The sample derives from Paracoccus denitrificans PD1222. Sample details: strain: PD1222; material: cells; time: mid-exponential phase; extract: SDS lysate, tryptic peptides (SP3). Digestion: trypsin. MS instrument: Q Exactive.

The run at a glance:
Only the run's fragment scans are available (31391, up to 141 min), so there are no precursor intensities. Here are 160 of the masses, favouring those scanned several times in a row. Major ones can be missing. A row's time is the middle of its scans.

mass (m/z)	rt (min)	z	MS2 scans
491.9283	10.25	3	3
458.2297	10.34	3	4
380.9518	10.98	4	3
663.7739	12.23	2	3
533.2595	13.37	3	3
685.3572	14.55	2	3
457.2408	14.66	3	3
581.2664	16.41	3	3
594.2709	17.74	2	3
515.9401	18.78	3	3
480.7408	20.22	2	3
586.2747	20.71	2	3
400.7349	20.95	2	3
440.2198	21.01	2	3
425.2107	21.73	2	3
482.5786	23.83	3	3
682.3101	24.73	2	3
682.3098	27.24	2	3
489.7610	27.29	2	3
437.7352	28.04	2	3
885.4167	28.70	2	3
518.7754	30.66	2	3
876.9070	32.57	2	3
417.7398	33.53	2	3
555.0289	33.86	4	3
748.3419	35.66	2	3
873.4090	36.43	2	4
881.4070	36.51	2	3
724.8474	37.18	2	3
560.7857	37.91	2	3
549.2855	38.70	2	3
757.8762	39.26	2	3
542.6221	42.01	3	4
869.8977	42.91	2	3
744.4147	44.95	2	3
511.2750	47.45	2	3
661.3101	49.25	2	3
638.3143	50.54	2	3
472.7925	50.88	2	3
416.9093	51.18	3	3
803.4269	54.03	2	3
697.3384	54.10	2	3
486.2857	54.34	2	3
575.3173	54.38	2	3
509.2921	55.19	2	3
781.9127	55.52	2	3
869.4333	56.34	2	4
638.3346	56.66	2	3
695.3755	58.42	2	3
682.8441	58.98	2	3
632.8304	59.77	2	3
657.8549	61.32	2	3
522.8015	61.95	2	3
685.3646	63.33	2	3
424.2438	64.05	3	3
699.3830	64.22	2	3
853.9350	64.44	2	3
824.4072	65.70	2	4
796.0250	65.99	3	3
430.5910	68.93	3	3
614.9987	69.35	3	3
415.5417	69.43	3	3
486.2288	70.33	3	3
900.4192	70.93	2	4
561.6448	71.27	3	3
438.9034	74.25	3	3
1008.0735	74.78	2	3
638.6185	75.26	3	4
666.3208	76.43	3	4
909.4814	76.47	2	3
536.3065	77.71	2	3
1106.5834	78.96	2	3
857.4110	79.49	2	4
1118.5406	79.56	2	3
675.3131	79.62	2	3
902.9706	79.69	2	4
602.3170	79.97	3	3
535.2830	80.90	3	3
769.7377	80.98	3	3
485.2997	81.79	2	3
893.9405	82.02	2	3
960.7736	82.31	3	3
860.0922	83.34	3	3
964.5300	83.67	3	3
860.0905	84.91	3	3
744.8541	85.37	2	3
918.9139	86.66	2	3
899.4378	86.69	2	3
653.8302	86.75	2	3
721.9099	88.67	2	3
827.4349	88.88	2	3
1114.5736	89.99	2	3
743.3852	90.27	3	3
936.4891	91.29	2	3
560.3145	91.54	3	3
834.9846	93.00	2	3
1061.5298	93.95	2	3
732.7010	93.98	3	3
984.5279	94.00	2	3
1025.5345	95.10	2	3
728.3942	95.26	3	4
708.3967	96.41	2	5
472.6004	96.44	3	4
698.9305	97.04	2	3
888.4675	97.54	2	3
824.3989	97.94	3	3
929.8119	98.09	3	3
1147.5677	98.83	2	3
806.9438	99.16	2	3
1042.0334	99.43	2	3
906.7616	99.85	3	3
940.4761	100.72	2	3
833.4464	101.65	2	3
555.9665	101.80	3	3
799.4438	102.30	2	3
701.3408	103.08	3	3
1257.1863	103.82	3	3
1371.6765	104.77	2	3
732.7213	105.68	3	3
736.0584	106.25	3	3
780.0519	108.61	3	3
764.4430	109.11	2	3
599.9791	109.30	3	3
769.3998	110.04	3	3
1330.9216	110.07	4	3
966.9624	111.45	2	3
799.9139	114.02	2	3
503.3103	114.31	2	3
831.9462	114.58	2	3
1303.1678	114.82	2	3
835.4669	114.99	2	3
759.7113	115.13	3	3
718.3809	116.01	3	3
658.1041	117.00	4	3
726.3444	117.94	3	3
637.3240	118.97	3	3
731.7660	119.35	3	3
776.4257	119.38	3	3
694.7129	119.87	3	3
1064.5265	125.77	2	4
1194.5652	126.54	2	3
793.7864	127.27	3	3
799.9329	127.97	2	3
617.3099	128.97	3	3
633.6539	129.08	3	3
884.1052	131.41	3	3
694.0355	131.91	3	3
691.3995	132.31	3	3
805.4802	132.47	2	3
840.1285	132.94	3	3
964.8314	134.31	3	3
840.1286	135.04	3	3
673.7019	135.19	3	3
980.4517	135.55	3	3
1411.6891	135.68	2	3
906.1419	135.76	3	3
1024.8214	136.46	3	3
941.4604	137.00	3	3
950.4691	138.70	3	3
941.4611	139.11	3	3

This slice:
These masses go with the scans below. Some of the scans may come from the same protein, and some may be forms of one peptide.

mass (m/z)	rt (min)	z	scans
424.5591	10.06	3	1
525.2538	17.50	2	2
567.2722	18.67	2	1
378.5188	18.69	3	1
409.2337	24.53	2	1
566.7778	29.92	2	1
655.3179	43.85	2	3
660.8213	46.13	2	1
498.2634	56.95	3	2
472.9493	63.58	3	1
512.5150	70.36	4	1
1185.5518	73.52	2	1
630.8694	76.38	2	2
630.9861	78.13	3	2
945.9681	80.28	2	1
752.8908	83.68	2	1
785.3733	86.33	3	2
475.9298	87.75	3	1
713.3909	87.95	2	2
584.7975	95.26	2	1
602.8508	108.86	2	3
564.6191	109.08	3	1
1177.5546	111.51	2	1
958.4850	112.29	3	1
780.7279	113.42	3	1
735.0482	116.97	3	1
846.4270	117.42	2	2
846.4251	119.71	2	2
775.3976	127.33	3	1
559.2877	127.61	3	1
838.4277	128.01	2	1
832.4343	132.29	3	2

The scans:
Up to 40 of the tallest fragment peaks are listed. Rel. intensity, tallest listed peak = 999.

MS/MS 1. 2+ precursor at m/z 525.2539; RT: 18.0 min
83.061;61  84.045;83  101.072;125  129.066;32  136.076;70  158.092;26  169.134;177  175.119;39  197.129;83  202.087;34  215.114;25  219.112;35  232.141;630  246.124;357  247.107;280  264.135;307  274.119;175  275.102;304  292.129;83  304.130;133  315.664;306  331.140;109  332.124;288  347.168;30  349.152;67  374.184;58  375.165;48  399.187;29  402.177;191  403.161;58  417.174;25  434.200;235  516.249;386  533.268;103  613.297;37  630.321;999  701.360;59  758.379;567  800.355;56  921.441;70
Ion assignments:
- y1, 175.119
- y2, 232.141
- y3, 347.168
- y4, 434.200
- y5, 533.268
- y6, 630.321
- y6++, 315.664
- y7, 701.360
- y8, 758.379
- y9, 921.441
- b2, 292.129
- b3, 349.152
- y1-NH3, 158.092
- y2-NH3, 215.114
- y4-NH3, 417.174
- y6-NH3, 613.297
- b2-H2O, 274.119
- b2-NH3, 275.102
- b3-H2O, 331.140
- b3-NH3, 332.124
- b4-H2O, 402.177
- b4-NH3, 403.161
- b8-H2O, 800.355
- a1, 101.072
- a2, 264.135
- parent-H2O++, 516.249
- internal-GA, 129.066
- internal-PV-CO, 169.134
- internal-PV, 197.129
- internal-PVSD, 399.187
- Q-NH3 immonium, 84.045
- Y immonium, 136.076
Peptide call: QYGAPVSDGR
Estimated confidence: 0.99

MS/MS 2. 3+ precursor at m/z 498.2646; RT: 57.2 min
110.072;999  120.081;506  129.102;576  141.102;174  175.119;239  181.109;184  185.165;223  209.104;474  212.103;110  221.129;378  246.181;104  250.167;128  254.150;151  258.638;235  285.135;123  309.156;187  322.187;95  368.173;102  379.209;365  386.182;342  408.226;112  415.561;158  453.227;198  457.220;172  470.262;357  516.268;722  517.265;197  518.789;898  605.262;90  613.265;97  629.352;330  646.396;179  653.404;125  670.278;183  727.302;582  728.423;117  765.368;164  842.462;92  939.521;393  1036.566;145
Ion assignments:
- y1, 175.119
- y2, 322.187
- y3, 453.227
- y4, 613.265
- y5, 670.278
- y6, 727.302
- b6, 653.404
- a2, 185.165
- F immonium, 120.081
Peptide call: VLKPTNLGGC(+57.02)MFR
Estimated confidence: 0.99
Another precursor seems to contribute: TFHAPPNVLHFGR (3+, m/z 498.27): y3 379.209, b3 386.182, b4 457.220, y4 516.268, y5 629.352, y6 728.423, b7 765.368, y7 842.462, y8 939.521, y9 1036.566

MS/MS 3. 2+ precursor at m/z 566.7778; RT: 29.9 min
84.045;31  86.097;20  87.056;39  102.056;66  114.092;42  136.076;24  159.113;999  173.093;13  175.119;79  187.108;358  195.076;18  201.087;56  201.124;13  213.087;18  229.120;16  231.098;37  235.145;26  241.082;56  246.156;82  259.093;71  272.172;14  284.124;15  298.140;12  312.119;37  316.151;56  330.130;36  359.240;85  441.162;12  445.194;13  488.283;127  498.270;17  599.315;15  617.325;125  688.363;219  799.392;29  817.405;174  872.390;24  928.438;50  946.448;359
Ion assignments:
- y1, 175.119
- y2, 246.156
- y3, 359.240
- y4, 488.283
- y5, 617.325
- y6, 688.363
- y7, 817.405
- y8, 946.448
- b2, 187.108
- b3, 316.151
- b4, 445.194
- y5-H2O, 599.315
- y7-H2O, 799.392
- y8-H2O, 928.438
- b3-H2O, 298.140
- a2, 159.113
- internal-EA-CO, 173.093
- internal-EA, 201.087
- internal-VE-CO, 201.124
- internal-VE, 229.120
- internal-EE-CO, 231.098
- internal-EE-H2O, 241.082
- internal-EE, 259.093
- internal-EEA-H2O, 312.119
- internal-EEA, 330.130
- E-H2O immonium, 84.045
- L/I immonium, 86.097
- E immonium, 102.056
Peptide call: SVEEAEELAR
Estimated confidence: 0.99

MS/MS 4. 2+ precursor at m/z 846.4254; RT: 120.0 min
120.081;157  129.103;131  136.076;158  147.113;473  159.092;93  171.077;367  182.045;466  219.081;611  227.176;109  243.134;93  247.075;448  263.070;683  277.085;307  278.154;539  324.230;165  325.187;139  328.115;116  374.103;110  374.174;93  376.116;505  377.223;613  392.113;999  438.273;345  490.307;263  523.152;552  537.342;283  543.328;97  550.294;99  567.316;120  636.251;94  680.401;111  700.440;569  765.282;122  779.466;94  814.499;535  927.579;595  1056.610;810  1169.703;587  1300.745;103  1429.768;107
Ion assignments:
- y1, 147.113
- y2, 278.154
- y3, 377.223
- y4, 490.307
- y6, 700.440
- y7, 814.499
- y8, 927.579
- y9, 1056.610
- y10, 1169.703
- y11, 1300.745
- y12, 1429.768
- b2, 263.070
- b3, 392.113
- b4, 523.152
- b6, 765.282
- y1-H2O, 129.103
- b3-CH4SO, 328.115
- b3-H2O, 374.103
- internal-LI, 227.176
- internal-LE, 243.134
- internal-M(+15.99)E, 277.085
- internal-PLI, 324.230
- internal-INP, 325.187
- internal-EML, 374.174
- internal-INPL, 438.273
Peptide call: DM(+15.99)EMLEINPLIVMK
Estimated confidence: 0.95

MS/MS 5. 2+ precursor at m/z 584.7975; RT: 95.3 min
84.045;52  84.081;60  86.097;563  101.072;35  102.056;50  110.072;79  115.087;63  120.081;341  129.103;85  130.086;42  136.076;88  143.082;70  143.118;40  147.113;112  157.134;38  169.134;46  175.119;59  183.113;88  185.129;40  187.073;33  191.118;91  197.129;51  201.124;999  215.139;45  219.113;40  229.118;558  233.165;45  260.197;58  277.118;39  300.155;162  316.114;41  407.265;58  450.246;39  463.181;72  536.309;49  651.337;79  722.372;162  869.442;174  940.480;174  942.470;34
Ion assignments:
- y1, 147.113
- y2, 260.197
- y3, 407.265
- y4, 536.309
- y5, 651.337
- y6, 722.372
- y7, 869.442
- y8, 940.480
- b2, 229.118
- b3, 300.155
- y1-H2O, 129.103
- y1-NH3, 130.086
- a2, 201.124
- internal-LA-CO, 157.134
- internal-LA, 185.129
- internal-AD, 187.073
- internal-AF-CO, 191.118
- internal-AF, 219.113
- internal-EF, 277.118
- internal-ADE, 316.114
- internal-FADE, 463.181
- E-H2O immonium, 84.045
- K-NH3 immonium, 84.081
- L/I immonium, 86.097
- E immonium, 102.056
- F immonium, 120.081
Peptide call: DLAFADEFIK
Estimated confidence: 0.99

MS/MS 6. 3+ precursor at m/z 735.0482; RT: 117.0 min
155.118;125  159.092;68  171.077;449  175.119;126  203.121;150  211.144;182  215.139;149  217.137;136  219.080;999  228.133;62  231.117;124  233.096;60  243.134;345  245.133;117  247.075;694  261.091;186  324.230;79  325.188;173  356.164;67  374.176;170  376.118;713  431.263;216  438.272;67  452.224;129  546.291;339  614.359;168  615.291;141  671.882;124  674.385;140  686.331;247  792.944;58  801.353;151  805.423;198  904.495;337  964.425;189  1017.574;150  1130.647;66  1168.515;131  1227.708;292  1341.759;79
Ion assignments:
- y4, 431.263
- y5, 546.291
- y6, 674.385
- y7, 805.423
- y8, 904.495
- y9, 1017.574
- y10, 1130.647
- y11, 1227.708
- y11++, 614.359
- y12, 1341.759
- b2, 247.075
- b3, 376.118
- a2, 219.080
- internal-VM-CO, 203.121
- internal-PL, 211.144
- internal-LE-CO, 215.139
- internal-ML-CO, 217.137
- internal-IN, 228.133
- internal-VM, 231.117
- internal-ME-CO, 233.096
- internal-LE, 243.134
- internal-ML, 245.133
- internal-ME, 261.091
- internal-PLI, 324.230
- internal-INP, 325.188
- internal-EML-H2O, 356.164
- internal-EML, 374.176
- internal-INPL, 438.272
Peptide call: DMEMLEINPLIVMKDGNLK
Estimated confidence: 0.90

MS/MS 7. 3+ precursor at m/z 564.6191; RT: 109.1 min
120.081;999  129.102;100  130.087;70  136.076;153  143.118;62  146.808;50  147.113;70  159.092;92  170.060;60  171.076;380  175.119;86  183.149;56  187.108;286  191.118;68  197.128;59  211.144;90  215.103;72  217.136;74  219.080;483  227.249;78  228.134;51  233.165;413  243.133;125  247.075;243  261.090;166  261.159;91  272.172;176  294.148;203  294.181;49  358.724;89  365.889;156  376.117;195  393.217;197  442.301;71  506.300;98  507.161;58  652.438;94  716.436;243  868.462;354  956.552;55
Against scan 6, the neutral mass is about 511.29 Da lighter. The peaks in common include scan 6's b2 and b3. Shifted by that mass, divided by the ion's charge: that scan's y8 to 393.217 (y3 here), y9 to 506.300 (y4 here), y11 to 716.436 (y6 here), y11++ to 358.724 (y6++ here).
Ion assignments:
- y1, 147.113
- y2, 294.148
- y3, 393.217
- y4, 506.300
- y6, 716.436
- y6++, 358.724
- b2, 247.075
- b3, 376.117
- b4, 507.161
- y1-H2O, 129.102
- y1-NH3, 130.087
- y4-CH4SO, 442.301
- y6-CH4SO, 652.438
- a2, 219.080
Peptide call: DMEMLEINPLIVM(+15.99)K
Estimated confidence: 0.99

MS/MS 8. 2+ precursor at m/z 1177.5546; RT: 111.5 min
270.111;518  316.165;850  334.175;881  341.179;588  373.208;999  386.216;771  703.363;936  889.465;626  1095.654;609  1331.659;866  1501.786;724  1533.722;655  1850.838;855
Ion assignments:
- y3, 373.208
- y7, 703.363
- y15, 1533.722
- y18, 1850.838
- b3, 334.175
- b3-H2O, 316.165
Peptide call: VSFVASTEGGMDIEEVAASTPEK
Estimated confidence: 0.60

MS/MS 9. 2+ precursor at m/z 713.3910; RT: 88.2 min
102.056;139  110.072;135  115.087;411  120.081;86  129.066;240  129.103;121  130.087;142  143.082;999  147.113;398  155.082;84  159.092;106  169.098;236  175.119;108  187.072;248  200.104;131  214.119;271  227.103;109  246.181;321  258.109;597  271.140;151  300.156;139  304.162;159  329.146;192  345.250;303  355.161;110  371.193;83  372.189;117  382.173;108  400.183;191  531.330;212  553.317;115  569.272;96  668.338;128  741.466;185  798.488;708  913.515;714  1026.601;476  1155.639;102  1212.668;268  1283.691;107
Ion assignments:
- y1, 147.113
- y2, 246.181
- y3, 345.250
- y4, 531.330
- y6, 741.466
- y7, 798.488
- y8, 913.515
- y9, 1026.601
- y10, 1155.639
- y11, 1212.668
- y12, 1283.691
- b2, 143.082
- b3, 214.119
- b4, 271.140
- b5, 400.183
- y1-H2O, 129.103
- y1-NH3, 130.087
- b5-H2O, 382.173
- a2, 115.087
- a5, 372.189
- internal-AG, 129.066
- internal-GP, 155.082
- internal-GE, 187.072
- internal-AAG, 200.104
- internal-AGE, 258.109
- internal-GEL, 300.156
- internal-AAGE, 329.146
- internal-AGEL, 371.193
- E immonium, 102.056
- W immonium, 159.092
Peptide call: AAAGELDGPLWVVK
Estimated confidence: 0.99

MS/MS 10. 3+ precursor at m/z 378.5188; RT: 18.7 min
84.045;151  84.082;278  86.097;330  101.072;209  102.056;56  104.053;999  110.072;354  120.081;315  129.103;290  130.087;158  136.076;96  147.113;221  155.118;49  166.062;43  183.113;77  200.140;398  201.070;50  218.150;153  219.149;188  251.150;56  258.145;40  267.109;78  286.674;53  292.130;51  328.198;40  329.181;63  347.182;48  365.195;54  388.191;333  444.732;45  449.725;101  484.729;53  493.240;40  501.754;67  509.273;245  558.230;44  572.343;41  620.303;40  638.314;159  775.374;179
Ion assignments:
- y1, 147.113
- y2, 218.150
- y4, 509.273
- y5, 638.314
- y6, 775.374
- y6++, 388.191
- y7++, 444.732
- y8++, 501.754
- y1-H2O, 129.103
- y1-NH3, 130.087
- y2-H2O, 200.140
- y3-H2O, 328.198
- y3-NH3, 329.181
- y5-H2O, 620.303
- y8-NH3++, 493.240
- internal-IH, 251.150
- internal-HE, 267.109
- internal-YQ, 292.130
- internal-NIH, 365.195
- internal-HEYQ, 558.230
- E-H2O immonium, 84.045
- K-NH3 immonium, 84.082
- L/I immonium, 86.097
- Q immonium, 101.072
- E immonium, 102.056
- M immonium, 104.053
- H immonium, 110.072
- Y immonium, 136.076
Peptide call: MNIHEYQAK
Estimated confidence: 0.99

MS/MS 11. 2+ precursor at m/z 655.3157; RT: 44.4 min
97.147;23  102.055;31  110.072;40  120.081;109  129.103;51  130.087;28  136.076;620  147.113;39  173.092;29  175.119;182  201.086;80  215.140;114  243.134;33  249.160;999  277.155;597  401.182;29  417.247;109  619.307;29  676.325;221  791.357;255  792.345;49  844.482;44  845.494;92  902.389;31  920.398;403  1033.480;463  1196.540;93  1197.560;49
Ion assignments:
- y1, 175.119
- y3, 417.247
- y5, 619.307
- y6, 676.325
- y7, 791.357
- y8, 920.398
- y9, 1033.480
- y10, 1196.540
- b2, 277.155
- y8-H2O, 902.389
- a2, 249.160
- internal-IE-CO, 215.140
- internal-IE, 243.134
- E immonium, 102.055
- Y immonium, 136.076
Peptide call: IYIEDGSDIER
Estimated confidence: 0.99

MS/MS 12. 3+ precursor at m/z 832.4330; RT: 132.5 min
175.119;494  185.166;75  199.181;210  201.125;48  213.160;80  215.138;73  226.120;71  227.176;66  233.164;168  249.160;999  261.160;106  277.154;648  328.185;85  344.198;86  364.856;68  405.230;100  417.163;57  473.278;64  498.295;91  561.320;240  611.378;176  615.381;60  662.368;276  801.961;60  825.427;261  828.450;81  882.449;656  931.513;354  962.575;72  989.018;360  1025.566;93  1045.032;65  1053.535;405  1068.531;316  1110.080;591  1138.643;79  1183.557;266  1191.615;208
Ion assignments:
- y1, 175.119
- y5, 615.381
- y8, 962.575
- y13++, 801.961
- y16++, 931.513
- y17++, 989.018
- y18++, 1053.535
- y19++, 1110.080
- y20++, 1191.615
- b2, 277.154
- y8-NH3++, 473.278
- a2, 249.160
- internal-LV-CO, 185.166
- internal-LL-CO, 199.181
- internal-LV, 213.160
- internal-LL, 227.176
- internal-LVD, 328.185
Peptide call: IYIEDGSDIERELYLALLVDR
Estimated confidence: 0.90

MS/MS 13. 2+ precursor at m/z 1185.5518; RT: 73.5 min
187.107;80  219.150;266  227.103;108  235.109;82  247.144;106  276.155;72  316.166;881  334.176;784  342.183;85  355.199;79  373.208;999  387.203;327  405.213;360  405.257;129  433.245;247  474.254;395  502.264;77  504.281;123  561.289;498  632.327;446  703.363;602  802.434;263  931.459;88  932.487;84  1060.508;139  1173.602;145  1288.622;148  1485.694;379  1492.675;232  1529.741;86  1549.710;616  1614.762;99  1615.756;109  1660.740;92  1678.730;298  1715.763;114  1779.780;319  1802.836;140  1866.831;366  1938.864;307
Ion assignments:
- y2, 276.155
- y3, 373.208
- y4, 474.254
- y5, 561.289
- y6, 632.327
- y7, 703.363
- y8, 802.434
- y9, 931.459
- y10, 1060.508
- y11, 1173.602
- y12, 1288.622
- y14, 1492.675
- y15, 1549.710
- y16, 1678.730
- y17, 1779.780
- y18, 1866.831
- b2, 187.107
- b3, 334.176
- b4, 433.245
- b5, 504.281
- y3-H2O, 355.199
- y16-H2O, 1660.740
- y18-CH4SO, 1802.836
- b3-H2O, 316.166
- internal-FV-CO, 219.150
- internal-PE, 227.103
- internal-SF, 235.109
- internal-FV, 247.144
- internal-SFVA, 405.213
Peptide call: VSFVASTEGGM(+15.99)DIEEVAASTPEK
Estimated confidence: 0.99

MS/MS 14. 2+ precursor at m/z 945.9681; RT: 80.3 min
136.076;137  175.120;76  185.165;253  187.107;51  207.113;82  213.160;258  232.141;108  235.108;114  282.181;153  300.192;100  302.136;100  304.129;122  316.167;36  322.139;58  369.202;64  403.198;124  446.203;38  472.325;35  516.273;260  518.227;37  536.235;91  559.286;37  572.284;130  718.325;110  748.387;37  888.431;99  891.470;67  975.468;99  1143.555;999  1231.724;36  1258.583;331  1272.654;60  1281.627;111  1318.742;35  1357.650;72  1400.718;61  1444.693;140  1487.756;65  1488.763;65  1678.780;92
Ion assignments:
- y1, 175.120
- y2, 232.141
- y3, 369.202
- y4, 516.273
- y6, 718.325
- y8, 888.431
- y9, 975.468
- y11, 1143.555
- y11++, 572.284
- y12, 1258.583
- y13, 1357.650
- y14, 1444.693
- y16, 1678.780
- b2, 213.160
- b3, 300.192
- b7, 748.387
- b3-H2O, 282.181
- a2, 185.165
- internal-VS, 187.107
- internal-SF-CO, 207.113
- internal-SF, 235.108
- internal-SVD, 302.136
- internal-SFS-H2O, 304.129
- internal-SFS, 322.139
Peptide call: IVSFSVDPASGLSDFHGR
Estimated confidence: 0.99

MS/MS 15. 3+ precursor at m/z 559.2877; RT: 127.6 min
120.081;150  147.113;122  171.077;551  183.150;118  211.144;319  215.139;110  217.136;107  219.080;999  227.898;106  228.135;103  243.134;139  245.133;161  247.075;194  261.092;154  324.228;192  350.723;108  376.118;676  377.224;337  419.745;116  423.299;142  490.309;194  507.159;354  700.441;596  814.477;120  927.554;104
Relative to scan 7, this peptide measures about 15.99 Da lighter. The peaks in common include scan 7's b2, b3, b4 and y1. Moved by the same mass, divided by the ion's charge: scan 7's y3 to 377.224, y4 to 490.309, y6 to 700.441, y6++ to 350.723.
Ion assignments:
- y1, 147.113
- y3, 377.224
- y4, 490.309
- y6, 700.441
- y6++, 350.723
- y7, 814.477
- y8, 927.554
- b2, 247.075
- b3, 376.118
- b4, 507.159
- a2, 219.080
- internal-PL-CO, 183.150
- internal-PL, 211.144
- internal-LE-CO, 215.139
- internal-ML-CO, 217.136
- internal-IN, 228.135
- internal-LE, 243.134
- internal-ML, 245.133
- internal-ME, 261.092
- internal-PLI, 324.228
- internal-PLIV, 423.299
Peptide call: DMEMLEINPLIVMK
Estimated confidence: 0.99

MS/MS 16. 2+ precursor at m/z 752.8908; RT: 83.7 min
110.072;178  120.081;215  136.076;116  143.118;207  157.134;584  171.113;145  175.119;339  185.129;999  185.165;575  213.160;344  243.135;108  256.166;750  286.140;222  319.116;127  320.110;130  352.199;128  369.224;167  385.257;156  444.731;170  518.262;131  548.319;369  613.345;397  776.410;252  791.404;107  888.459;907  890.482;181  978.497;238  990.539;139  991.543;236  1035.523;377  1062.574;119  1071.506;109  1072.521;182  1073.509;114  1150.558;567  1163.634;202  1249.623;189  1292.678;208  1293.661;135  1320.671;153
Ion assignments:
- y1, 175.119
- y3, 385.257
- y4, 548.319
- y6, 791.404
- y7, 888.459
- y7++, 444.731
- y8, 1035.523
- y8++, 518.262
- y9, 1150.558
- y10, 1249.623
- y11, 1320.671
- b2, 185.129
- b3, 256.166
- a2, 157.134
- internal-AV-CO, 143.118
- internal-AV, 171.113
- internal-AVD, 286.140
- F immonium, 120.081
- Y immonium, 136.076
Peptide call: ALAVDFPQDYPIR
Estimated confidence: 0.99
Another precursor seems to contribute: LVETATLYPFPPR (2+, m/z 752.42): b2 213.160, y3 369.224, y5 613.345, y6 776.410, y8 990.539

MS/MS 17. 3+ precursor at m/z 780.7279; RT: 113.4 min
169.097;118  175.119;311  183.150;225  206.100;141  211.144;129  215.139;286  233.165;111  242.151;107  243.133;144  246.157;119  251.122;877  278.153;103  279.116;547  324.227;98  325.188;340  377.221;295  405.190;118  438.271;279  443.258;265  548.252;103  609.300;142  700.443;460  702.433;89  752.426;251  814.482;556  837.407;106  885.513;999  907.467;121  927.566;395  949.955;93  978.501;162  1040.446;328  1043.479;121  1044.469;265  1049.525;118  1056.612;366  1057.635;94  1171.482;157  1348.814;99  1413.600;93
Compared with scan 4, this peptide measures about 648.33 Da heavier. Recurring here: scan 4's y2, y3, y6, y7, y8 and y9. Moved by the same mass: that scan's b3 to 1040.446 (b8 here), b4 to 1171.482 (b9 here), b6 to 1413.600 (b11 here).
Ion assignments:
- y2, 278.153
- y3, 377.221
- y6, 700.443
- y7, 814.482
- y8, 927.566
- y9, 1056.612
- b2, 279.116
- b8, 1040.446
- b9, 1171.482
- b11, 1413.600
- a2, 251.122
- internal-PL-CO, 183.150
- internal-PL, 211.144
- internal-IE-CO, 215.139
- internal-IE, 243.133
- internal-PLI, 324.227
- internal-INP, 325.188
- internal-INPL, 438.271
Peptide call: MFIEKDM(+15.99)EMLEINPLIVMK
Estimated confidence: 0.95

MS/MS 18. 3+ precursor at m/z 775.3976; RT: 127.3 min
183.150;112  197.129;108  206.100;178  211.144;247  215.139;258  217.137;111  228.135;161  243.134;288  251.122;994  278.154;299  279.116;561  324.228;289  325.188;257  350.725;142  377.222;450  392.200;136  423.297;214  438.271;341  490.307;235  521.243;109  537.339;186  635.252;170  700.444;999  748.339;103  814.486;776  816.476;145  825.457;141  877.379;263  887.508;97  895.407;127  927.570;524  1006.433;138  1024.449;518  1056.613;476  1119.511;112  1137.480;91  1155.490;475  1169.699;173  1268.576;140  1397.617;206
Against scan 17, the neutral mass is about 15.99 Da lighter. Recurring here: that scan's b2, y2, y3, y6, y7, y8 and y9. Moved by the same mass: that scan's b8 to 1024.449, b9 to 1155.490, b11 to 1397.617.
Ion assignments:
- y2, 278.154
- y3, 377.222
- y4, 490.307
- y6, 700.444
- y6++, 350.725
- y7, 814.486
- y8, 927.570
- y9, 1056.613
- y10, 1169.699
- b2, 279.116
- b3, 392.200
- b4, 521.243
- b7, 895.407
- b8, 1024.449
- b9, 1155.490
- b10, 1268.576
- b11, 1397.617
- b8-H2O, 1006.433
- b9-H2O, 1137.480
- a2, 251.122
- internal-PL-CO, 183.150
- internal-PL, 211.144
- internal-IE-CO, 215.139
- internal-IN, 228.135
- internal-IE, 243.134
- internal-PLI, 324.228
- internal-INP, 325.188
- internal-PLIV, 423.297
- internal-INPL, 438.271
Peptide call: MFIEKDMEMLEINPLIVMK
Estimated confidence: 0.99

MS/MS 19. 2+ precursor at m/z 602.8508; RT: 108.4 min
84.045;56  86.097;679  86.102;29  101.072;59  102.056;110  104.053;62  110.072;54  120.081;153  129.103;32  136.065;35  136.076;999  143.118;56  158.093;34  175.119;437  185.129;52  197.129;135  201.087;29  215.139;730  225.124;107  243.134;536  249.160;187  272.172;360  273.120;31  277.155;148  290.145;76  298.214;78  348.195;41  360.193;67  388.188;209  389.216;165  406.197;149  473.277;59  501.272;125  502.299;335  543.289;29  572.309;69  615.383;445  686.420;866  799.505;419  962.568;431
Relative to scan 12, the neutral mass is about 1290.59 Da lighter. Recurring here: that scan's y1, y5 and y8.
Ion assignments:
- y1, 175.119
- y2, 290.145
- y3, 389.216
- y4, 502.299
- y5, 615.383
- y6, 686.420
- y7, 799.505
- y8, 962.568
- b2, 243.134
- b3, 406.197
- y1-NH3, 158.093
- y2-NH3, 273.120
- y8-NH3++, 473.277
- b2-H2O, 225.124
- b3-H2O, 388.188
- b4-H2O, 501.272
- b5-H2O, 572.309
- a1, 102.056
- a2, 215.139
- internal-LA, 185.129
- internal-LY-CO, 249.160
- internal-LY, 277.155
- internal-LAL, 298.214
- internal-YLA, 348.195
- E-H2O immonium, 84.045
- L/I immonium, 86.097
- Y immonium, 136.076
Peptide call: ELYLALLVDR
Estimated confidence: 0.99

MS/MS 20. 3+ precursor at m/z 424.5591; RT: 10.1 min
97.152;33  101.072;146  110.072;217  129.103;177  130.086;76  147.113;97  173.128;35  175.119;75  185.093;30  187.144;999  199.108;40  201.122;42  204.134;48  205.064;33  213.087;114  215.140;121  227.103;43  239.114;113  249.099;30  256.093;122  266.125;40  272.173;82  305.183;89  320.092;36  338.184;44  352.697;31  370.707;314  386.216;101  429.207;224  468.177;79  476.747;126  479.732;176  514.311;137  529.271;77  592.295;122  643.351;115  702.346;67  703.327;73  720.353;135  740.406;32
Ion assignments:
- y1, 147.113
- y2, 204.134
- y3, 305.183
- y6, 592.295
- y7, 720.353
- y8++, 429.207
- y9++, 479.732
- y10++, 529.271
- b2, 215.140
- y1-H2O, 129.103
- y1-NH3, 130.086
- y7-H2O, 702.346
- y7-NH3, 703.327
- a2, 187.144
- internal-VT-CO, 173.128
- internal-VT, 201.122
- internal-TH, 239.114
- internal-HQ, 266.125
- internal-VTH, 338.184
- Q immonium, 101.072
- H immonium, 110.072
Peptide call: TLVTHQTGETGK
Estimated confidence: 0.99
Another precursor seems to contribute: M(+15.99)GDPDPEKNPR (3+, m/z 424.53): y1 175.119, b2 205.064, y2 272.173, b3 320.092, y3 386.216, y4 514.311, y5 643.351, y6 740.406

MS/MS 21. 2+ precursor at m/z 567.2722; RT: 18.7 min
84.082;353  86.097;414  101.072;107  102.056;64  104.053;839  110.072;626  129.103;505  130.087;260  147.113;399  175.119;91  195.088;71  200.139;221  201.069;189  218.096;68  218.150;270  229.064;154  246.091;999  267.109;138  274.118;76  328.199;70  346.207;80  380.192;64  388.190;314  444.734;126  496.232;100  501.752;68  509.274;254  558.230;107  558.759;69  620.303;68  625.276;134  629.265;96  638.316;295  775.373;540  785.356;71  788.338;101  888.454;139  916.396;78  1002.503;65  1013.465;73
The same neutral mass as scan 10, at another charge and at about the same time. Recurring here: scan 10's y1, y2, y4, y5, y6, y6++, y7++ and y8++.
Ion assignments:
- y1, 147.113
- y2, 218.150
- y3, 346.207
- y4, 509.274
- y5, 638.316
- y6, 775.373
- y6++, 388.190
- y7, 888.454
- y7++, 444.734
- y8, 1002.503
- y8++, 501.752
- b2, 246.091
- b4, 496.232
- b5, 625.276
- b6, 788.338
- b7, 916.396
- y1-H2O, 129.103
- y1-NH3, 130.087
- y2-H2O, 200.139
- y3-H2O, 328.199
- y5-H2O, 620.303
- b2-NH3, 229.064
- a2, 218.096
- parent-NH3++, 558.759
- internal-HE, 267.109
- internal-IHE, 380.192
- internal-HEYQ, 558.230
- K-NH3 immonium, 84.082
- L/I immonium, 86.097
- Q immonium, 101.072
- E immonium, 102.056
- M immonium, 104.053
- H immonium, 110.072
Peptide call: MNIHEYQAK
Estimated confidence: 0.99

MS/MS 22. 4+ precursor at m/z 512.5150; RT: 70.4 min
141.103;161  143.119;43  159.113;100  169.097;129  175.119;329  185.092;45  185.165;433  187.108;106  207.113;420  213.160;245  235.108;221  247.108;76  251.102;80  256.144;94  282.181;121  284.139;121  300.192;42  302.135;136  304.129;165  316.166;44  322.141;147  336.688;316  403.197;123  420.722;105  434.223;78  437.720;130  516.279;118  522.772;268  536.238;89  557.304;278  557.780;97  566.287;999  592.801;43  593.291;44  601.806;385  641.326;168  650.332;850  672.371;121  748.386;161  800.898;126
Against scan 14, the neutral mass is about 156.11 Da heavier. Recurring here: scan 14's b2, b3, b7 and y1. Moved by the same mass, divided by the ion's charge: scan 14's y4 to 672.371 (y5 here), y11++ to 650.332 (y12++ here).
Ion assignments:
- y1, 175.119
- y5, 672.371
- y5++, 336.688
- y7++, 437.720
- y9++, 522.772
- y10++, 566.287
- y11++, 601.806
- y12++, 650.332
- y15++, 800.898
- b2, 213.160
- b3, 300.192
- b7, 748.386
- y11-H2O++, 592.801
- y11-NH3++, 593.291
- y12-H2O++, 641.326
- b3-H2O, 282.181
- b5-H2O, 516.279
- a2, 185.165
- internal-PA-CO, 141.103
- internal-VS-CO, 159.113
- internal-PA, 169.097
- internal-VS, 187.108
- internal-SF-CO, 207.113
- internal-SF, 235.108
- internal-SVD, 302.135
- internal-SFS-H2O, 304.129
- internal-SFS, 322.141
Peptide call: IVSFSVDPASGLSDFHGRR
Estimated confidence: 0.99

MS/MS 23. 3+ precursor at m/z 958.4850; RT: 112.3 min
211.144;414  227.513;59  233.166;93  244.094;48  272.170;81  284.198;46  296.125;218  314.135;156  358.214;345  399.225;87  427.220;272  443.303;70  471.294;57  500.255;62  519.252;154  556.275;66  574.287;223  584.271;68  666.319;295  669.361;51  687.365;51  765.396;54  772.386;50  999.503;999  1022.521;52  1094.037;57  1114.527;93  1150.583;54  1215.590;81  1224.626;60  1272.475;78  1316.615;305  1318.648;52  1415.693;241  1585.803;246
Ion assignments:
- y4, 519.252
- y5, 666.319
- y6, 765.396
- y8, 999.503
- y8++, 500.255
- y9, 1114.527
- y10, 1215.590
- y11, 1316.615
- y12, 1415.693
- y14, 1585.803
- y20++, 1094.037
- y21++, 1150.583
- b3, 314.135
- b4, 427.220
- b5, 574.287
- b6, 687.365
- b3-H2O, 296.125
- b5-H2O, 556.275
- b6-H2O, 669.361
- a4, 399.225
- internal-PL, 211.144
- internal-QD, 244.094
- internal-IGL, 284.198
- internal-PLF, 358.214
- internal-PLFI, 471.294
Peptide call: DTPLFISAQDSIGLVTTDPHVFTNER
Estimated confidence: 0.99

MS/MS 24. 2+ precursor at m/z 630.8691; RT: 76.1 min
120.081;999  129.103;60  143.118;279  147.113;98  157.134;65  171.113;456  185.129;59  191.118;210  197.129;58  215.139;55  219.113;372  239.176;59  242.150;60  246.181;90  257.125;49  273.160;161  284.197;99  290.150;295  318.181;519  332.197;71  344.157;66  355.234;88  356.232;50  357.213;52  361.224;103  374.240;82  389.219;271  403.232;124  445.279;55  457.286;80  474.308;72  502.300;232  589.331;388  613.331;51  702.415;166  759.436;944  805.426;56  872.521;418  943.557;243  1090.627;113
Ion assignments:
- y1, 147.113
- y2, 246.181
- y3, 374.240
- y4, 445.279
- y6, 589.331
- y7, 702.415
- y9, 872.521
- y10, 943.557
- y11, 1090.627
- b2, 171.113
- b3, 318.181
- b4, 389.219
- b5, 502.300
- b8, 759.436
- y1-H2O, 129.103
- y3-H2O, 356.232
- y3-NH3, 357.213
- a2, 143.118
- a4, 361.224
- a5, 474.308
- internal-AL-CO, 157.134
- internal-AL, 185.129
- internal-AF-CO, 191.118
- internal-AF, 219.113
- internal-ALG, 242.150
- internal-GAQ, 257.125
- internal-LGL, 284.197
- internal-AFA, 290.150
- internal-FAL, 332.197
- internal-SGAQ, 344.157
- internal-ALGL, 355.234
- internal-AFAL, 403.232
- F immonium, 120.081
Peptide call: VAFALGLSGAQVK
Estimated confidence: 0.99

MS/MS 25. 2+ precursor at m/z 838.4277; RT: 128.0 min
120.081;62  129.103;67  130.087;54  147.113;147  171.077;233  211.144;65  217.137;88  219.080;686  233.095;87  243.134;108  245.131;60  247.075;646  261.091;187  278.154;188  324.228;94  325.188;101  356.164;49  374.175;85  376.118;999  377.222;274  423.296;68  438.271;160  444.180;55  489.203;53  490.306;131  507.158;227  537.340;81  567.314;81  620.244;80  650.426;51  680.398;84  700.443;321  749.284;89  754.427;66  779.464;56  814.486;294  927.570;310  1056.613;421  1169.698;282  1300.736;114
Same neutral mass as scan 15, at another charge and at about the same time. Recurring here: scan 15's b3, b4, y1, y3, y4, y6, y7 and y8.
Ion assignments:
- y1, 147.113
- y2, 278.154
- y3, 377.222
- y4, 490.306
- y6, 700.443
- y7, 814.486
- y8, 927.570
- y9, 1056.613
- y10, 1169.698
- y11, 1300.736
- b2, 247.075
- b3, 376.118
- b4, 507.158
- b5, 620.244
- b6, 749.284
- y1-H2O, 129.103
- y1-NH3, 130.087
- a2, 219.080
- internal-PL, 211.144
- internal-ML-CO, 217.137
- internal-ME-CO, 233.095
- internal-LE, 243.134
- internal-ML, 245.131
- internal-ME, 261.091
- internal-PLI, 324.228
- internal-INP, 325.188
- internal-EML-H2O, 356.164
- internal-EML, 374.175
- internal-PLIV, 423.296
- internal-INPL, 438.271
Peptide call: DMEMLEINPLIVMK
Estimated confidence: 0.99

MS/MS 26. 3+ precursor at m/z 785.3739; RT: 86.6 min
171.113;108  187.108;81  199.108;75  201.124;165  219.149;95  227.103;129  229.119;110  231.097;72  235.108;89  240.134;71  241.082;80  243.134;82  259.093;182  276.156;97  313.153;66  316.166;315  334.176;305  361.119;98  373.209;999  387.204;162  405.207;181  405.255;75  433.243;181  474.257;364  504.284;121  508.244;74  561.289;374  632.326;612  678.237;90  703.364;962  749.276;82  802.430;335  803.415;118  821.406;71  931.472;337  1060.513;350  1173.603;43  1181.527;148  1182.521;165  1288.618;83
Relative to scan 13, this peptide measures about 15.99 Da lighter. The peaks in common include scan 13's y5, y6, y7, y8, y9, y10, y11 and y12.
Ion assignments:
- y2, 276.156
- y3, 373.209
- y4, 474.257
- y5, 561.289
- y6, 632.326
- y7, 703.364
- y8, 802.430
- y9, 931.472
- y10, 1060.513
- y11, 1173.603
- y12, 1288.618
- b2, 187.108
- b3, 334.176
- b4, 433.243
- b5, 504.284
- b8, 821.406
- b12, 1181.527
- y4-NH3++, 229.119
- b3-H2O, 316.166
- internal-VA, 171.113
- internal-TP, 199.108
- internal-PE, 227.103
- internal-TE, 231.097
- internal-SF, 235.108
- internal-EE-H2O, 241.082
- internal-IE, 243.134
- internal-EE, 259.093
- internal-GGMD, 361.119
- b12 13C, 1182.521
Peptide call: VSFVASTEGGMDIEEVAASTPEK
Estimated confidence: 0.99

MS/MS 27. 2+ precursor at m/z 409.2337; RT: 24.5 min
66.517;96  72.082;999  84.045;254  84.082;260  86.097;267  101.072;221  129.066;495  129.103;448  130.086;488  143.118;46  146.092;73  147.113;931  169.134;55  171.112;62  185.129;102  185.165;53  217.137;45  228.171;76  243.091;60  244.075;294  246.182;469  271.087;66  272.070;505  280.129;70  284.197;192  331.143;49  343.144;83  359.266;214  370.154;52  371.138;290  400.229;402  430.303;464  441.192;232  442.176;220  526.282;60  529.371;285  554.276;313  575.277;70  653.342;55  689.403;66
Ion assignments:
- y1, 147.113
- y2, 246.182
- y3, 359.266
- y4, 430.303
- y5, 529.371
- y6, 689.403
- y1-H2O, 129.103
- y1-NH3, 130.086
- y2-H2O, 228.171
- b2-H2O, 271.087
- b2-NH3, 272.070
- b3-H2O, 370.154
- b3-NH3, 371.138
- b4-H2O, 441.192
- b4-NH3, 442.176
- b5-H2O, 554.276
- b6-H2O, 653.342
- a1, 101.072
- parent-H2O++, 400.229
- internal-VA-CO, 143.118
- internal-VA, 171.112
- internal-AL, 185.129
- internal-VAL, 284.197
- internal-C(+57.02)VA, 331.143
- V immonium, 72.082
- Q-NH3 immonium, 84.045
- K-NH3 immonium, 84.082
- L/I immonium, 86.097
Peptide call: QC(+57.02)VALVK
Estimated confidence: 0.99

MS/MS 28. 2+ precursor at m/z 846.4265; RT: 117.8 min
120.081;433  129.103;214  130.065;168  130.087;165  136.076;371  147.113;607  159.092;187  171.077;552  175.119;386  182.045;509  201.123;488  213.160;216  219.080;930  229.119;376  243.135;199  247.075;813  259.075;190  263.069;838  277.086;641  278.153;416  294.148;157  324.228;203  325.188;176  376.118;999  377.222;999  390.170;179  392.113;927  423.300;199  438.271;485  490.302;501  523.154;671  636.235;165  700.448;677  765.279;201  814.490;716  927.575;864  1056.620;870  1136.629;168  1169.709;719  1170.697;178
The same precursor as scan 4, but 2 min earlier. A modification may sit on another residue here, which would move the fragments between the two sites. Recurring here: scan 4's y2, y3, y4, y6, y7, y8, y9 and y10.
Ion assignments:
- y1, 147.113
- y2, 278.153
- y3, 377.222
- y4, 490.302
- y6, 700.448
- y7, 814.490
- y8, 927.575
- y9, 1056.620
- y10, 1169.709
- b2, 247.075
- b3, 376.118
- b4, 523.154
- b5, 636.235
- b6, 765.279
- y1-H2O, 129.103
- y1-NH3, 130.087
- a2, 219.080
- internal-IV, 213.160
- internal-LE, 243.135
- internal-EM(+15.99)-H2O, 259.075
- internal-EM(+15.99), 277.086
- internal-PLI, 324.228
- internal-INP, 325.188
- internal-EM(+15.99)L, 390.170
- internal-PLIV, 423.300
- internal-INPL, 438.271
Peptide call: DMEM(+15.99)LEINPLIVMK
Estimated confidence: 0.60
Alternatives: DM(+15.99)EMLEINPLIVMK [0.40]
The fragments leave the site open.

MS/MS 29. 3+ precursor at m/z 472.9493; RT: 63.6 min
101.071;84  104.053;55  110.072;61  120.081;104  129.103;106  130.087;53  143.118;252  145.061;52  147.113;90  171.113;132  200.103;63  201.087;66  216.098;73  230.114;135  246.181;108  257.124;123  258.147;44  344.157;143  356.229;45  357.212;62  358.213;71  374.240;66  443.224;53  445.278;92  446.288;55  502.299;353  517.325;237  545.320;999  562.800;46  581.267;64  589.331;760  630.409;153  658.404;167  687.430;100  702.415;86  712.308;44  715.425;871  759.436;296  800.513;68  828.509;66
Relative to scan 24, the neutral mass is about 156.10 Da heavier. The peaks in common include that scan's y1, y2, y3, y4, y6 and y7. Moved by the same mass: scan 24's b4 to 545.320 (b5 here), b5 to 658.404 (b6 here).
Ion assignments:
- y1, 147.113
- y2, 246.181
- y3, 374.240
- y4, 445.278
- y5, 502.299
- y6, 589.331
- y7, 702.415
- y8, 759.436
- b5, 545.320
- b6, 658.404
- b7, 715.425
- b7++, 358.213
- b8, 828.509
- y1-H2O, 129.103
- y1-NH3, 130.087
- y3-H2O, 356.229
- y3-NH3, 357.212
- b2-NH3++, 120.081
- a5, 517.325
- a6, 630.409
- a7, 687.430
- a8, 800.513
- internal-VA-CO, 143.118
- internal-SG, 145.061
- internal-VA, 171.113
- internal-AQ, 200.103
- internal-SGA, 216.098
- internal-GAQ, 257.124
- internal-GLS, 258.147
- internal-SGAQ, 344.157
- Q immonium, 101.071
Peptide call: RVAFALGLSGAQVK
Estimated confidence: 0.99

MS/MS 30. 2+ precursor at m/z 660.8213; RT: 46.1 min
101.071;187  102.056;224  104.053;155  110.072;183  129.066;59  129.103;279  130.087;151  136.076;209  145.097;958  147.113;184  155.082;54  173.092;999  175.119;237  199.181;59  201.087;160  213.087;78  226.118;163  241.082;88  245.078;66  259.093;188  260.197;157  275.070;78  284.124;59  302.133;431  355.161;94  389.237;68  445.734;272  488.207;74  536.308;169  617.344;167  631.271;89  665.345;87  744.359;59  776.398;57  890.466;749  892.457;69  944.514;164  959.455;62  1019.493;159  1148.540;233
Ion assignments:
- y1, 147.113
- y2, 260.197
- y3, 389.237
- y4, 536.308
- y5, 665.345
- y7, 890.466
- y7++, 445.734
- y8, 1019.493
- y9, 1148.540
- b2, 173.092
- b3, 302.133
- y1-H2O, 129.103
- y1-NH3, 130.087
- y6-NH3, 776.398
- b2-H2O, 155.082
- b3-H2O, 284.124
- a2, 145.097
- internal-AE, 201.087
- internal-PQ, 226.118
- internal-EE-H2O, 241.082
- internal-EE, 259.093
- internal-EPQ, 355.161
- internal-PQEFE, 631.271
- internal-PQEFEL, 744.359
- Q immonium, 101.071
- E immonium, 102.056
Peptide call: TAEEPQEFELK
Estimated confidence: 0.99

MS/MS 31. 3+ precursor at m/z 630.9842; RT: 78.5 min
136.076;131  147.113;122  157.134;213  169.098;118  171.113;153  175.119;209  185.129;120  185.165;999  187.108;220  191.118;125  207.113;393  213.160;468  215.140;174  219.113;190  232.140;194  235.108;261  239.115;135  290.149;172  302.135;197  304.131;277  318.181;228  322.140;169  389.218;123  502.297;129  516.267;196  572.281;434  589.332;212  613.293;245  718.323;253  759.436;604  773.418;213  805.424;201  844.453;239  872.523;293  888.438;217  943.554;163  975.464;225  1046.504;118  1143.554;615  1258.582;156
Same neutral mass as scan 14, at another charge, but 2 min earlier. The peaks in common include that scan's y2, y4, y6, y8, y9, y11, y11++ and y12.
Ion assignments:
- y1, 175.119
- y2, 232.140
- y4, 516.267
- y6, 718.323
- y8, 888.438
- y9, 975.464
- y10, 1046.504
- y11, 1143.554
- y11++, 572.281
- y12, 1258.582
- b2, 213.160
- a2, 185.165
- internal-PA, 169.098
- internal-GL, 171.113
- internal-VS, 187.108
- internal-SF-CO, 207.113
- internal-SF, 235.108
- internal-SVD, 302.135
- internal-SFS-H2O, 304.131
- internal-SFS, 322.140
Peptide call: IVSFSVDPASGLSDFHGR
Estimated confidence: 0.99

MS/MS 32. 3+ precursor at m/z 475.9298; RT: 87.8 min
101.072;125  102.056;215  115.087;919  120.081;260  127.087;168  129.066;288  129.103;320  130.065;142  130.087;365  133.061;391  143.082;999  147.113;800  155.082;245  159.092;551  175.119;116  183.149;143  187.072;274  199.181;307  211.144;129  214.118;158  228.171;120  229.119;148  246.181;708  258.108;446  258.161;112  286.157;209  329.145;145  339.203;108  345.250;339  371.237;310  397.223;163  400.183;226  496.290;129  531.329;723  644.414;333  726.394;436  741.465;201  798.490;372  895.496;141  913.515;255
The same neutral mass as scan 9, in a different charge state and at about the same time. The peaks in common include scan 9's b5, y1, y2, y3, y4, y6, y7 and y8.
Ion assignments:
- y1, 147.113
- y2, 246.181
- y3, 345.250
- y4, 531.329
- y5, 644.414
- y6, 741.465
- y6++, 371.237
- y7, 798.490
- y8, 913.515
- b2, 143.082
- b3, 214.118
- b5, 400.183
- y1-H2O, 129.103
- y1-NH3, 130.087
- y2-H2O, 228.171
- a2, 115.087
- internal-AG-CO, 101.072
- internal-GP-CO, 127.087
- internal-AG, 129.066
- internal-GP, 155.082
- internal-PL-CO, 183.149
- internal-GE, 187.072
- internal-PL, 211.144
- internal-LD, 229.119
- internal-AGE, 258.108
- internal-WV-CO, 258.161
- internal-WV, 286.157
- internal-AAGE, 329.145
- internal-PLW, 397.223
- internal-PLWV, 496.290
- E immonium, 102.056
- W immonium, 159.092
Peptide call: AAAGELDGPLWVVK
Estimated confidence: 0.99

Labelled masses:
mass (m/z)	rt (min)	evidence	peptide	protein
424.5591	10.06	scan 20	TLVTHQTGETGK	sucC
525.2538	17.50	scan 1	QYGAPVSDGR	sucC
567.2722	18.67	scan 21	MNIHEYQAK	sucC
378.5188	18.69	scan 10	MNIHEYQAK	sucC
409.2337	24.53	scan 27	QC(+57.02)VALVK	sucC
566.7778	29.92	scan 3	SVEEAEELAR	sucC
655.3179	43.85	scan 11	IYIEDGSDIER	sucC
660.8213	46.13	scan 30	TAEEPQEFELK	Uncharacterized protein (A1B108)
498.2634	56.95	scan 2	VLKPTNLGGC(+57.02)MFR	Uncharacterized protein (A1B108)
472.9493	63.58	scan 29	RVAFALGLSGAQVK	sucC
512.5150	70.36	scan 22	IVSFSVDPASGLSDFHGRR	sucC
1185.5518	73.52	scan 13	VSFVASTEGGM(+15.99)DIEEVAASTPEK	sucC
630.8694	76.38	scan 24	VAFALGLSGAQVK	sucC
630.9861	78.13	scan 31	IVSFSVDPASGLSDFHGR	sucC
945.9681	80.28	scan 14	IVSFSVDPASGLSDFHGR	sucC
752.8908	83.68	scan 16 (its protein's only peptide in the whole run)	ALAVDFPQDYPIR	Cyclase family protein (A1B7G5) (rests on one peptide)
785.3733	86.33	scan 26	VSFVASTEGGMDIEEVAASTPEK	sucC
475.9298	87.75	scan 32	AAAGELDGPLWVVK	sucC
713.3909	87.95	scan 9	AAAGELDGPLWVVK	sucC
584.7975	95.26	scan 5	DLAFADEFIK	Uncharacterized protein (A1B108)
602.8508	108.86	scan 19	ELYLALLVDR	sucC
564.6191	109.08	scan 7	DMEMLEINPLIVM(+15.99)K	sucC
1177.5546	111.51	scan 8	VSFVASTEGGMDIEEVAASTPEK (uncertain)	sucC, if the peptide is right
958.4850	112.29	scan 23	DTPLFISAQDSIGLVTTDPHVFTNER	Uncharacterized protein (A1B108)
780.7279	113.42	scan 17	MFIEKDM(+15.99)EMLEINPLIVMK	sucC
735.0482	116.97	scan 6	DMEMLEINPLIVMKDGNLK	sucC
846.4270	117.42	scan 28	DMEM(+15.99)LEINPLIVMK (site uncertain)	sucC
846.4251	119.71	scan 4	DM(+15.99)EMLEINPLIVMK	sucC
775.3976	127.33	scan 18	MFIEKDMEMLEINPLIVMK	sucC
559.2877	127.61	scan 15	DMEMLEINPLIVMK	sucC
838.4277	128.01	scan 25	DMEMLEINPLIVMK	sucC
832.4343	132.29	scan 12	IYIEDGSDIERELYLALLVDR	sucC

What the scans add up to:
- Scans 1, 3, 4, 6, 7, 9, 10, 11, 12, 13, 14, 15, 17, 18, 19, 20, 21, 22, 24, 25, 26, 27, 28, 29, 31 and 32: 17 peptides of Succinate--CoA ligase [ADP-forming] subunit beta (sucC, A1AZH7). These scans cover residues 1-9, 14-23, 33-46, 75-84, 90-101, 106-126, 131-192 and 197-220 of its 397 residues. Scan 8 may belong here too.
- Scans 2, 5, 23 and 30: 4 peptides of Uncharacterized protein (Pden_1094, A1B108). These scans cover residues 28-37, 96-108, 123-148 and 150-160 of its 252 residues.